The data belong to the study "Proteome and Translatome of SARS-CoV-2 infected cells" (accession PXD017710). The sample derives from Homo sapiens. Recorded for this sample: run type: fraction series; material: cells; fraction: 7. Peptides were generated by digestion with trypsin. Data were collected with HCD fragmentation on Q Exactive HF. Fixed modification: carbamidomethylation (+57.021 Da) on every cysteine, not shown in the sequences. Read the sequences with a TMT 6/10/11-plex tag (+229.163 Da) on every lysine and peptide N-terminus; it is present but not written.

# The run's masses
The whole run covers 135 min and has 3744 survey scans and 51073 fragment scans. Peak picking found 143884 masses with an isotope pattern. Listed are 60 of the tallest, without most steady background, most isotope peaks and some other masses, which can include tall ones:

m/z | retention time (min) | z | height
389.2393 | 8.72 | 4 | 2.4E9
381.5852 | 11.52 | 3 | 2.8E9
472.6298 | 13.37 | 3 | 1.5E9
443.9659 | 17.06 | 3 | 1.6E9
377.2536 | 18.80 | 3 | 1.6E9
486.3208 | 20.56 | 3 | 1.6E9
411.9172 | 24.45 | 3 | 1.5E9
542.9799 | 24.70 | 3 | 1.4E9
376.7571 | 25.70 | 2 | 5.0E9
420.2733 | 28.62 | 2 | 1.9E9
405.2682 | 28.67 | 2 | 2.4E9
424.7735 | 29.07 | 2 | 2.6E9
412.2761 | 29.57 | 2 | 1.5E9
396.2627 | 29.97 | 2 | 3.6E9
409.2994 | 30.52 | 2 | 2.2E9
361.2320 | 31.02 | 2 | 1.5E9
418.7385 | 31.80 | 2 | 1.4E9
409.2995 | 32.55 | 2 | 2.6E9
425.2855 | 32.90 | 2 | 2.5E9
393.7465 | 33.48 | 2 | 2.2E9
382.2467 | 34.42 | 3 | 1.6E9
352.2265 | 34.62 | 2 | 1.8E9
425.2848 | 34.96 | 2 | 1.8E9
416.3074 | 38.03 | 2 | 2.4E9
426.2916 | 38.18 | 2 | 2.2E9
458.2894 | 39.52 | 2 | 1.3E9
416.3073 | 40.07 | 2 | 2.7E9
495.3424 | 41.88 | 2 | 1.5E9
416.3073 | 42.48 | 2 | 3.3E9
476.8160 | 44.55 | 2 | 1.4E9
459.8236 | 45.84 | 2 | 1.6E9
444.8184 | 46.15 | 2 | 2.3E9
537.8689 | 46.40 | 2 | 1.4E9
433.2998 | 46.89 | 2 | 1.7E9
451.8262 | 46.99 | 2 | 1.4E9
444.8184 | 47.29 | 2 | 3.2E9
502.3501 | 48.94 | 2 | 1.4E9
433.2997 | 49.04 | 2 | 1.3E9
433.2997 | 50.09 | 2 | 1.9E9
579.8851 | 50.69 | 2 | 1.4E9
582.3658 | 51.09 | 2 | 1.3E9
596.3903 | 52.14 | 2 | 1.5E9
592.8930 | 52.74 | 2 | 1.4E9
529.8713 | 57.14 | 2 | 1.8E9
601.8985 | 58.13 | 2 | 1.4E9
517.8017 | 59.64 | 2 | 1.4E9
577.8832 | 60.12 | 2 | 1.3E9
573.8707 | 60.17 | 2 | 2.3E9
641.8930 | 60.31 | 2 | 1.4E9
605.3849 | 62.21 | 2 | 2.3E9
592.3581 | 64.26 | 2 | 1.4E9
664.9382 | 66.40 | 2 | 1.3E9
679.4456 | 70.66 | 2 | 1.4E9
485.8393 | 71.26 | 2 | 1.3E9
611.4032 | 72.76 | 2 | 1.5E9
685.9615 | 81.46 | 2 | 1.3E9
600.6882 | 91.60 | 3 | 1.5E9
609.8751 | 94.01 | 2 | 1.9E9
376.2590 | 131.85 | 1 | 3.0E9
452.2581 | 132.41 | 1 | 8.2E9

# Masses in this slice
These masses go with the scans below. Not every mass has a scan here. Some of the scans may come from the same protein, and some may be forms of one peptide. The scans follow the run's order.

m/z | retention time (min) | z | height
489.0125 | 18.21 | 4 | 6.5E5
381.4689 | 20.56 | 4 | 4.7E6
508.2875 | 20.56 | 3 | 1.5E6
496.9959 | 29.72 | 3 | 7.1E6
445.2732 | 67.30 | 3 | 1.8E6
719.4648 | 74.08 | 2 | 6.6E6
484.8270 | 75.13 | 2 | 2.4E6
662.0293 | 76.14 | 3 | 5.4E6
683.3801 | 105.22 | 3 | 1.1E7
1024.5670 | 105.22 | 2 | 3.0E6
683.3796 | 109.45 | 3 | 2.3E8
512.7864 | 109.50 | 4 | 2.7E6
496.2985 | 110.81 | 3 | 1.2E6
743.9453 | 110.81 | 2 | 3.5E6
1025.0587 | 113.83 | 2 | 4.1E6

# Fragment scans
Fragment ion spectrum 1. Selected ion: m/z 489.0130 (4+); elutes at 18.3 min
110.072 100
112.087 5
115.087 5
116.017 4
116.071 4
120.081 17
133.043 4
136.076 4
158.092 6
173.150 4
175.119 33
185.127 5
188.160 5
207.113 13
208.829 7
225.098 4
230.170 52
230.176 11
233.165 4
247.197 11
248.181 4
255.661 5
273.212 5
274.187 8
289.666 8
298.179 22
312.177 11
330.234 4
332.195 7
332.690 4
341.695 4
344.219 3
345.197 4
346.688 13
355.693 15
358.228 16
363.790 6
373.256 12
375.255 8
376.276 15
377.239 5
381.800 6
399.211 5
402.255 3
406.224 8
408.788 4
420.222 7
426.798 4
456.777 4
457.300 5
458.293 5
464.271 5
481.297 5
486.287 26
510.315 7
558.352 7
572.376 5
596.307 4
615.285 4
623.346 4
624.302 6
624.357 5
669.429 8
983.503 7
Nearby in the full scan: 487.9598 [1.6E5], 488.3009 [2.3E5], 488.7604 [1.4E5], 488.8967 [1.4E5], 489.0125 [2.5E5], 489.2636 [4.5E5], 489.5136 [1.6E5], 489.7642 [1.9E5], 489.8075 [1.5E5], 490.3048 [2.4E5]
Peak labels:
  175.119 y(1)
  274.187 y(2)
  373.256 y(3)
  510.315 y(4)
  255.661 y(4)++
  624.357 y(5)
  983.503 y(9)
  358.228 b(1)
  486.287 b(2)
  623.346 b(3)
  312.177 b(3)++
  355.693 b(4)++
  158.092 y(1)-NH3
  346.688 b(4)-H2O++
  330.234 a(1)
  458.293 a(2)
  225.098 int. HS
  110.072 imm(H)
  112.087 imm(R-NH3)
  120.081 imm(F)
  230.170 whole tag
What it could be:
1) QQHSFIGSTNNHVVR (0.99)
From: Plakophilin-4 (PKP4, Q99569)

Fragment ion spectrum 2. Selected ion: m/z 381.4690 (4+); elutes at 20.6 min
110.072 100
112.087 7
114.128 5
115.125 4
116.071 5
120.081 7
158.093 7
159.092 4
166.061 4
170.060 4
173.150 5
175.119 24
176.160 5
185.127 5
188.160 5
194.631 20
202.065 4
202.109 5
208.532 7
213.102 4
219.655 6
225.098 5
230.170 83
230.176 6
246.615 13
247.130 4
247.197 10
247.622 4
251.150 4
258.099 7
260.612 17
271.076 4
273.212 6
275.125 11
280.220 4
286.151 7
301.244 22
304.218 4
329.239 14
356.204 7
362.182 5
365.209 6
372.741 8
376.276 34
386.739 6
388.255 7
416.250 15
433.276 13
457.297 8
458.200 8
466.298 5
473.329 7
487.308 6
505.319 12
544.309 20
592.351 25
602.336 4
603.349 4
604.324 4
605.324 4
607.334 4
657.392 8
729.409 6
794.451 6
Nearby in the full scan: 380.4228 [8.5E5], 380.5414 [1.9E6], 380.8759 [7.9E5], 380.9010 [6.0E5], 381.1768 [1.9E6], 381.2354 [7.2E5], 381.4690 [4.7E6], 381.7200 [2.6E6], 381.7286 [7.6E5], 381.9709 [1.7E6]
Peak labels:
  376.276 y(1)
  505.319 y(2)
  592.351 y(3)
  729.409 y(4)
  365.209 y(4)++
  416.250 b(1)
  544.309 b(2)
  657.392 b(3)
  794.451 b(4)
  487.308 y(2)-H2O
  356.204 y(4)-H2O++
  388.255 a(1)
  110.072 imm(H)
  159.092 imm(W)
  230.170 whole tag
What it could be:
1) WQIHHSEK (0.99)
From: Microtubule cross-linking factor 1 (MTCL1, Q9Y4B5)

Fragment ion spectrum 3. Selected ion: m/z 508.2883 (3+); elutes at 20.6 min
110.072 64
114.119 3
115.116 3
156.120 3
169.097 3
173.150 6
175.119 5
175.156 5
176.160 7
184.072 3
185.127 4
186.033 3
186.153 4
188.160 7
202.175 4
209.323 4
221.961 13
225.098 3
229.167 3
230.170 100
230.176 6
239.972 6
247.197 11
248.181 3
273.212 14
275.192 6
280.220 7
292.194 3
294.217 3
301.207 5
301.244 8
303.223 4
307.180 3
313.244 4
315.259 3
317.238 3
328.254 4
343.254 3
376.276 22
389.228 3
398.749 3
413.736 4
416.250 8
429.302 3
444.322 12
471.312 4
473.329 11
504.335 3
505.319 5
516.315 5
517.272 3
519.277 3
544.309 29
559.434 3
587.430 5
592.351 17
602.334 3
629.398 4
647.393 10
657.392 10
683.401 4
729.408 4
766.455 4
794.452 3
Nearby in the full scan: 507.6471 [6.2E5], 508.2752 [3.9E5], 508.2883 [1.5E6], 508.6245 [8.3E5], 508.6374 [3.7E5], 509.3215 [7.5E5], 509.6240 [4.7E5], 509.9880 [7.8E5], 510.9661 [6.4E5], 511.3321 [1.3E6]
The same neutral mass as scan 2, at another charge and at about the same time. Shared peaks include scan 2's b(1), b(2), b(3), b(4), y(1), y(2), y(3) and y(4).
Peak labels:
  376.276 y(1)
  505.319 y(2)
  592.351 y(3)
  729.408 y(4)
  416.250 b(1)
  544.309 b(2)
  657.392 b(3)
  794.452 b(4)
  516.315 a(2)
  629.398 a(3)
  766.455 a(4)
  110.072 imm(H)
  230.170 whole tag
What it could be:
1) WQIHHSEK (0.99)
From: Microtubule cross-linking factor 1 (MTCL1, Q9Y4B5)

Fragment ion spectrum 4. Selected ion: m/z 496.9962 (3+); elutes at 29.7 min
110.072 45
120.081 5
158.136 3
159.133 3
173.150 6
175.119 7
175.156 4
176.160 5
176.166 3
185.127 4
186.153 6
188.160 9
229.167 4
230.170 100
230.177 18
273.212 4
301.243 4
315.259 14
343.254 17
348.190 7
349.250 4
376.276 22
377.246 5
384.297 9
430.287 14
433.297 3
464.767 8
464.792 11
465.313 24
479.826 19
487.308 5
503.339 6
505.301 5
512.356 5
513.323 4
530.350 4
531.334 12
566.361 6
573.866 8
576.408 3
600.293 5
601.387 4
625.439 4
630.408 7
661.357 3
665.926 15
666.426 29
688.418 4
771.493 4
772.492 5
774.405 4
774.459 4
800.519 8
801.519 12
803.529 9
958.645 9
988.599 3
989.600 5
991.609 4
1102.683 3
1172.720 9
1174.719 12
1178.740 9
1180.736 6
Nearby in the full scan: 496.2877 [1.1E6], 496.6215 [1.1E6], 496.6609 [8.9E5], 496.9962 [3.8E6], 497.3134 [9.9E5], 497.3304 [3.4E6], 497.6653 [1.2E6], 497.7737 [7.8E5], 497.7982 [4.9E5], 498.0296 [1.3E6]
Peak labels:
  376.276 y(1)
  958.645 y(4)
  479.826 y(4)++
  530.350 y(5)++
  573.866 y(6)++
  343.254 b(1)
  430.287 b(2)
  531.334 b(3)
  513.323 b(3)-H2O
  315.259 a(1)
  503.339 a(3)
  230.170 whole tag
What it could be:
1) LSTPQKK (0.85)
From: Isoform 3 of LIM domain kinase 2 (LIMK2, P53671-3) (or a close relative)

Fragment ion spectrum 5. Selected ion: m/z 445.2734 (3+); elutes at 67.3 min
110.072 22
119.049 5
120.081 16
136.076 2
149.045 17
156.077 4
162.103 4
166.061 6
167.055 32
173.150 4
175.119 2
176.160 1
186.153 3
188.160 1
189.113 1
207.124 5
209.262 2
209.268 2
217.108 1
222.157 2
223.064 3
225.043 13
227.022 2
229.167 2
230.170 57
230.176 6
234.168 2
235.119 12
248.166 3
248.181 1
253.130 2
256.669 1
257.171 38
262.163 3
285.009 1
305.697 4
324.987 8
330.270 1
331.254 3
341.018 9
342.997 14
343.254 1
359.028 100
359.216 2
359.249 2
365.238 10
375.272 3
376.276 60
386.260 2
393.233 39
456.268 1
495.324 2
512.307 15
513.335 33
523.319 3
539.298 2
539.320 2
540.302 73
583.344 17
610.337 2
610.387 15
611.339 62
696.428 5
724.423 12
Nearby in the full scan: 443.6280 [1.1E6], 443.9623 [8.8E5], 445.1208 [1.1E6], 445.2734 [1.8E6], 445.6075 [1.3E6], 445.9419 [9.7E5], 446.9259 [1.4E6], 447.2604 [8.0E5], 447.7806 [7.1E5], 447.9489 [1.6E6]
Peak labels:
  376.276 y(1)
  513.335 y(2)
  257.171 y(2)++
  610.387 y(3)
  305.697 y(3)++
  393.233 b(1)
  540.302 b(2)
  611.339 b(3)
  724.423 b(4)
  359.249 y(1)-NH3
  495.324 y(2)-H2O
  365.238 a(1)
  512.307 a(2)
  583.344 a(3)
  696.428 a(4)
  207.124 int. PH-CO
  235.119 int. PH
  110.072 imm(H)
  120.081 imm(F)
  136.076 imm(Y)
  230.170 whole tag
What it could be:
1) YFALPHK (0.99)
From: Terminal uridylyltransferase 7 (TUT7, Q5VYS8)

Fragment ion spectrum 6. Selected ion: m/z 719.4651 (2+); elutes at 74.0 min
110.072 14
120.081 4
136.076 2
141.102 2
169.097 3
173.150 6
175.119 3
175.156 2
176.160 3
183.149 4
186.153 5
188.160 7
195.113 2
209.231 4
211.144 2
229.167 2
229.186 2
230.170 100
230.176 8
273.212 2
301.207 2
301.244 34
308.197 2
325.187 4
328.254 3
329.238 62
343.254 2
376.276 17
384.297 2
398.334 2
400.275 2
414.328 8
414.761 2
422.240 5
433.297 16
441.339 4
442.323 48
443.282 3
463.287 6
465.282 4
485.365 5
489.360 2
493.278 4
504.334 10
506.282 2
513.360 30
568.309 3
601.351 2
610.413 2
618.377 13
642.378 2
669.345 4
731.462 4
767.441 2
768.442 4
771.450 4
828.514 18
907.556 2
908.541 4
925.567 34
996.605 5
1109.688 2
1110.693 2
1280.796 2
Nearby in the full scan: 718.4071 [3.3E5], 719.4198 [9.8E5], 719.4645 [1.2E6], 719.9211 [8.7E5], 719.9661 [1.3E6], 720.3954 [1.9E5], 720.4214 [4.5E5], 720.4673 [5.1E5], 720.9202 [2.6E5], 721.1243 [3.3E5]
Peak labels:
  376.276 y(1)
  433.297 y(2)
  504.334 y(3)
  618.377 y(4)
  731.462 y(5)
  828.514 y(6)
  414.761 y(6)++
  925.567 y(7)
  463.287 y(7)++
  996.605 y(8)
  1109.688 y(9)
  329.238 b(1)
  442.323 b(2)
  513.360 b(3)
  610.413 b(4)
  601.351 y(4)-NH3
  908.541 y(7)-NH3
  301.244 a(1)
  414.328 a(2)
  485.365 a(3)
  141.102 int. AP-CO
  169.097 int. AP
  183.149 int. PL-CO
  195.113 int. PP
  211.144 int. PL
  308.197 int. PPL
  325.187 int. PLN
  422.240 int. PPLN
  493.278 int. PPLNA
  230.170 whole tag
  1110.693 y(9) 13C
What it could be:
1) VIAPPLNAGK (0.99)
From: Vacuolar protein sorting-associated protein 8 homolog (VPS8, Q8N3P4)

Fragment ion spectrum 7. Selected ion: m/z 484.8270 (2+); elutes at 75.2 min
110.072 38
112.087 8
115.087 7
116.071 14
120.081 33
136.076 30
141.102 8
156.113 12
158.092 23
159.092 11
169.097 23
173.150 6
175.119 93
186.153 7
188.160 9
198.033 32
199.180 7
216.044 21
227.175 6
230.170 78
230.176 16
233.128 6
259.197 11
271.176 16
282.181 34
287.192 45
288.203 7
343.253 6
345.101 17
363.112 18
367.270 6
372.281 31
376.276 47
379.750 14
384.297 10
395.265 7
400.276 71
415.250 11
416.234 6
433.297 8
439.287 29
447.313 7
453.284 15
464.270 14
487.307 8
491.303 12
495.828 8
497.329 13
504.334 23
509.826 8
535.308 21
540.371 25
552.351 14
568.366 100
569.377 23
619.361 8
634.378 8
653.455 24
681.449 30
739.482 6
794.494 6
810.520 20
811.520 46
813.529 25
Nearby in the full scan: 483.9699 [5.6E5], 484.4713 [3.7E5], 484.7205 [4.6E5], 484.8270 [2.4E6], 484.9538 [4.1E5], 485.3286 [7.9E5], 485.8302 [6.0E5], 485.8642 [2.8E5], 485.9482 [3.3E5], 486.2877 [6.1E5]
Peak labels:
  175.119 y(1)
  288.203 y(2)
  569.377 y(5)
  287.192 b(1)
  400.276 b(2)
  497.329 b(3)
  568.366 b(4)
  681.449 b(5)
  158.092 y(1)-NH3
  271.176 y(2)-NH3
  552.351 y(5)-NH3
  259.197 a(1)
  372.281 a(2)
  540.371 a(4)
  653.455 a(5)
  282.181 int. IPA
  395.265 int. IPAL
  112.087 imm(R-NH3)
  230.170 whole tag
What it could be:
1) GIPALLR (0.95)
From: Plakophilin-4 (PKP4, Q99569) (or a close relative)

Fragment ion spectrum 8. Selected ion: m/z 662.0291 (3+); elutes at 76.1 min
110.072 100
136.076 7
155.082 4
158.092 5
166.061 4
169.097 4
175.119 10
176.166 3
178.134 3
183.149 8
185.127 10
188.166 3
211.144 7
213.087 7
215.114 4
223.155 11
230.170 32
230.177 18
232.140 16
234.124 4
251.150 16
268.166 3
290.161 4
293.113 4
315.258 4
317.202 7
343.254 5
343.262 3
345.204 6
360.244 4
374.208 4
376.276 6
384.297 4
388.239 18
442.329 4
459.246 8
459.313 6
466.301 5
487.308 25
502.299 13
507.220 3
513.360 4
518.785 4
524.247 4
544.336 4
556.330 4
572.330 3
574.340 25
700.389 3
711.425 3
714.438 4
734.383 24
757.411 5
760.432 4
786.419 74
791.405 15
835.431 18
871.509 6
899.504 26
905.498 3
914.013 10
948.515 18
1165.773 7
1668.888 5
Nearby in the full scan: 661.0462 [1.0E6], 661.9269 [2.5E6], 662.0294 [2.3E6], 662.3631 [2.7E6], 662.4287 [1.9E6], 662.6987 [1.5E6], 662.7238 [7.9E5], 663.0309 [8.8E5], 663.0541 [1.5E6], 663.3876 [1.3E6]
Peak labels:
  175.119 y(1)
  232.140 y(2)
  524.247 y(4)
  734.383 y(6)
  835.431 y(7)
  948.515 y(8)
  317.202 b(1)
  388.239 b(2)
  487.308 b(3)
  574.340 b(4)
  786.419 b(6)
  899.504 b(7)
  518.785 b(8)++
  158.092 y(1)-NH3
  215.114 y(2)-NH3
  507.220 y(4)-NH3
  556.330 b(4)-H2O
  360.244 a(2)
  459.313 a(3)
  871.509 a(7)
  183.149 int. PI-CO
  211.144 int. PI
  213.087 int. PD
  223.155 int. LH-CO
  251.150 int. LH
  293.113 int. YE
  374.208 int. PIY
  110.072 imm(H)
  136.076 imm(Y)
  230.170 whole tag
What it could be:
1) SAVSPDLHITPIYEGR (0.99)
From: Plakophilin-4 (PKP4, Q99569)

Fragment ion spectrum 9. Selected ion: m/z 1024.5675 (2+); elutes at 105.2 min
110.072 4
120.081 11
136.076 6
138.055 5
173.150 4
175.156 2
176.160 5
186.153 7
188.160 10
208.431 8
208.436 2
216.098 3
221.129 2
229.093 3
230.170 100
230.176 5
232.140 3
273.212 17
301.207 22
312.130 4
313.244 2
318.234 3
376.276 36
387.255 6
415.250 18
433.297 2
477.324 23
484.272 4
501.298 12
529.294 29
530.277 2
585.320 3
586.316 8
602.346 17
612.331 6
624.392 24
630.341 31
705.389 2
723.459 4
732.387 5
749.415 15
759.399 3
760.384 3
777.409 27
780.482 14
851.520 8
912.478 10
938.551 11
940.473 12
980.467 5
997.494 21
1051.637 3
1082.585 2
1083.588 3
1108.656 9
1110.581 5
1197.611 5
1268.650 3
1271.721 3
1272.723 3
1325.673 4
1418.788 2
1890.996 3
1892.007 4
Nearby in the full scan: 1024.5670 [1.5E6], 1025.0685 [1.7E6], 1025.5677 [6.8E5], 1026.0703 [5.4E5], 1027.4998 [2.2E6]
Peak labels:
  376.276 y(1)
  477.324 y(2)
  624.392 y(3)
  723.459 y(4)
  780.482 y(5)
  851.520 y(6)
  938.551 y(7)
  1051.637 y(8)
  1108.656 y(9)
  1271.721 y(10)
  1418.788 y(11)
  301.207 b(1)
  415.250 b(2)
  529.294 b(3)
  630.341 b(4)
  777.409 b(5)
  940.473 b(6)
  997.494 b(7)
  1110.581 b(8)
  1197.611 b(9)
  1268.650 b(10)
  1325.673 b(11)
  612.331 b(4)-H2O
  759.399 b(5)-H2O
  760.384 b(5)-NH3
  980.467 b(7)-NH3
  273.212 a(1)
  387.255 a(2)
  501.298 a(3)
  602.346 a(4)
  749.415 a(5)
  912.478 a(6)
  1082.585 a(8)
  216.098 int. NT
  229.093 int. NN
  120.081 imm(F)
  136.076 imm(Y)
  230.170 whole tag
  1083.588 a(8) 13C
  1272.723 y(10) 13C
What it could be:
1) ANNTFYGLSAGVFTK (0.99)
From: Aldehyde dehydrogenase 1A1 (ALDH1A1, P00352)

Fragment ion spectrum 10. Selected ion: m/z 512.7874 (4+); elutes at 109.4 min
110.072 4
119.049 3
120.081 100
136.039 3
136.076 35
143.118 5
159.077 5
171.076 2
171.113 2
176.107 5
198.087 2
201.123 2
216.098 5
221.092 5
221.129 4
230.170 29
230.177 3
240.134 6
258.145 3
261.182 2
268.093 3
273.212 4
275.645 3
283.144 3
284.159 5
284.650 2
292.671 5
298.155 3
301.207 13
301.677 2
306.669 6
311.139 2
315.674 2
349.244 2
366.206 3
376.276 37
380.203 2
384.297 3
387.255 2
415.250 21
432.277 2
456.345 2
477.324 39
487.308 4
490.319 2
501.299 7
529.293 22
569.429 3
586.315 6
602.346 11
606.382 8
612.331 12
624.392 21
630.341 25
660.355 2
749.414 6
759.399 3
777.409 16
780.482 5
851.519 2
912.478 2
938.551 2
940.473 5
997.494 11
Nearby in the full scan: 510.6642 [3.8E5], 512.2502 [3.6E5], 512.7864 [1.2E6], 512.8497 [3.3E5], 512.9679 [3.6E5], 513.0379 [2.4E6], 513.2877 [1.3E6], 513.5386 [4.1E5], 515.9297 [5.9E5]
Same neutral mass as scan 9, at another charge, but 4 min later. Recurring here: scan 9's b(6), b(7), y(1), y(2), y(3), y(5), y(6) and y(7).
Peak labels:
  376.276 y(1)
  477.324 y(2)
  624.392 y(3)
  780.482 y(5)
  851.519 y(6)
  938.551 y(7)
  301.207 b(1)
  415.250 b(2)
  529.293 b(3)
  630.341 b(4)
  777.409 b(5)
  940.473 b(6)
  997.494 b(7)
  606.382 y(3)-H2O
  612.331 b(4)-H2O
  759.399 b(5)-H2O
  273.212 a(1)
  387.255 a(2)
  501.299 a(3)
  602.346 a(4)
  749.414 a(5)
  912.478 a(6)
  143.118 int. GL-CO
  159.077 int. SA
  171.113 int. GL
  198.087 int. NT-H2O
  201.123 int. LS
  216.098 int. NT
  221.092 int. YG
  240.134 int. GLS-H2O
  258.145 int. GLS
  283.144 int. FY-CO
  311.139 int. FY
  120.081 imm(F)
  136.076 imm(Y)
  230.170 whole tag
What it could be:
1) ANNTFYGLSAGVFTK (0.99)
From: Aldehyde dehydrogenase 1A1 (ALDH1A1, P00352)

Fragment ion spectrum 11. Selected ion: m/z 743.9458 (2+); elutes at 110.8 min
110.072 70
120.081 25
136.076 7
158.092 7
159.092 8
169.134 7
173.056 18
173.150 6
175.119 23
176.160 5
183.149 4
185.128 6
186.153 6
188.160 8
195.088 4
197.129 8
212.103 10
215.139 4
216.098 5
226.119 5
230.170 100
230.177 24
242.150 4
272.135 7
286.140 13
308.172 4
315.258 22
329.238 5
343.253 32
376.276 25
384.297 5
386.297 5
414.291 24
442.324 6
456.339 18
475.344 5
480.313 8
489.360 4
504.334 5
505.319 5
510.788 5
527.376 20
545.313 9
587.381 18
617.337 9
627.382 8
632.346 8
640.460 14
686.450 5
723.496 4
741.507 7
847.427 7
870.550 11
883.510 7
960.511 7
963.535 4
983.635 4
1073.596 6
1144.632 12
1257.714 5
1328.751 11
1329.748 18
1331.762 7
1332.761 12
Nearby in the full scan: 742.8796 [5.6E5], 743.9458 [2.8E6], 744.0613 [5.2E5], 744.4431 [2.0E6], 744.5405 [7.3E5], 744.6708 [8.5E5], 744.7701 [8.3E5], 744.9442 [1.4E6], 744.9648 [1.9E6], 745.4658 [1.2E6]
Peak labels:
  175.119 y(1)
  617.337 y(5)
  847.427 y(7)
  960.511 y(8)
  1073.596 y(9)
  1144.632 y(10)
  343.253 b(1)
  414.291 b(2)
  527.376 b(3)
  640.460 b(4)
  741.507 b(5)
  870.550 b(6)
  983.635 b(7)
  158.092 y(1)-NH3
  272.135 y(2)-NH3
  723.496 b(5)-H2O
  315.258 a(1)
  386.297 a(2)
  230.170 whole tag
What it could be:
1) LALLTELSQNR (0.99)
From: Vacuolar protein sorting-associated protein 8 homolog (VPS8, Q8N3P4)

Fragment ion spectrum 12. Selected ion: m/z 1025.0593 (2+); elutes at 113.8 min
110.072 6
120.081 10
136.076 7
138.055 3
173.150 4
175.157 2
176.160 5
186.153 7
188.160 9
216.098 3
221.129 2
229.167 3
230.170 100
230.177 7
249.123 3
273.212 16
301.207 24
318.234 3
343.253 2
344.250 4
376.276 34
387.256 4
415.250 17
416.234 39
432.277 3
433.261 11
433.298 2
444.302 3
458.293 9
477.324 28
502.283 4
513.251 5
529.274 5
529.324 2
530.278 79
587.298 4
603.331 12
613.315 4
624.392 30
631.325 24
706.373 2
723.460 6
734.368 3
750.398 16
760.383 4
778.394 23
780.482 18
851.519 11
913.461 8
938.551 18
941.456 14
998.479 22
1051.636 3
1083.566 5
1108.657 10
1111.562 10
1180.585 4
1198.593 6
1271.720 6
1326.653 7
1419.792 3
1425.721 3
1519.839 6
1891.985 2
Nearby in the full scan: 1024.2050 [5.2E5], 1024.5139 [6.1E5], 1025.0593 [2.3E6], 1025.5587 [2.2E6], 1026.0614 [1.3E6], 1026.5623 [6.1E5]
Relative to scan 10, the neutral mass is about 0.98 Da heavier. Shared peaks include that scan's b(1), b(2), y(1), y(2), y(3), y(5), y(6) and y(7). Shifted by that mass: scan 10's b(3) to 530.278, b(4) to 631.325, b(5) to 778.394, b(6) to 941.456, b(7) to 998.479.
Peak labels:
  376.276 y(1)
  477.324 y(2)
  624.392 y(3)
  723.460 y(4)
  780.482 y(5)
  851.519 y(6)
  938.551 y(7)
  1051.636 y(8)
  1108.657 y(9)
  1271.720 y(10)
  1519.839 y(12)
  301.207 b(1)
  415.250 b(2)
  530.278 b(3)
  631.325 b(4)
  778.394 b(5)
  941.456 b(6)
  998.479 b(7)
  1111.562 b(8)
  1198.593 b(9)
  1326.653 b(11)
  1425.721 b(12)
  513.251 b(3)-NH3
  613.315 b(4)-H2O
  760.383 b(5)-H2O
  1180.585 b(9)-H2O
  273.212 a(1)
  387.256 a(2)
  502.283 a(3)
  603.331 a(4)
  750.398 a(5)
  913.461 a(6)
  1083.566 a(8)
  216.098 int. SAG
  221.129 int. TF-CO
  249.123 int. TF
  120.081 imm(F)
  136.076 imm(Y)
  230.170 whole tag
What it could be:
1) ANN[Deamidated]TFYGLSAGVFTK (0.70)
2) AN[Deamidated]NTFYGLSAGVFTK (0.30)
From: Aldehyde dehydrogenase 1A1 (ALDH1A1, P00352)

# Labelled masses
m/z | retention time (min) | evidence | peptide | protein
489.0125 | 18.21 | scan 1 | QQHSFIGSTNNHVVR | PKP4
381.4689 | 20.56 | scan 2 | WQIHHSEK | MTCL1
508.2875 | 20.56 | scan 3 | WQIHHSEK | MTCL1
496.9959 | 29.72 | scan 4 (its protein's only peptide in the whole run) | LSTPQKK | LIMK2 (or a close relative) (rests on one peptide)
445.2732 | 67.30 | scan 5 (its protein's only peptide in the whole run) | YFALPHK | TUT7 (rests on one peptide)
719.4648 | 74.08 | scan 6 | VIAPPLNAGK | VPS8
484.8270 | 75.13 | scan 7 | GIPALLR | PKP4 (or a close relative)
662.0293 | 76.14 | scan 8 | SAVSPDLHITPIYEGR | PKP4
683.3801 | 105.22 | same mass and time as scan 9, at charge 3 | ANNTFYGLSAGVFTK | ALDH1A1
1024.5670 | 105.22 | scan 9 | ANNTFYGLSAGVFTK | ALDH1A1
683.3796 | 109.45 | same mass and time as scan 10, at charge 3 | ANNTFYGLSAGVFTK | ALDH1A1
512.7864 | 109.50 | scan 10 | ANNTFYGLSAGVFTK | ALDH1A1
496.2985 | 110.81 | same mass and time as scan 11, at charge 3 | LALLTELSQNR | VPS8
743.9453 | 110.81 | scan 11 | LALLTELSQNR | VPS8
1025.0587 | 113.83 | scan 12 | ANN[Deamidated]TFYGLSAGVFTK (site uncertain) | ALDH1A1

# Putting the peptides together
- Scans 1, 7 and 8: 3 peptides of Plakophilin-4 (PKP4, Q99569). These scans cover residues 176-190, 403-418 and 615-621 of its 1192 residues. 1 of the peptides could also come from a close relative.
- Scans 6 and 11: 2 peptides of Vacuolar protein sorting-associated protein 8 homolog (VPS8, Q8N3P4). These scans cover residues 703-712 and 1380-1390 of its 1428 residues.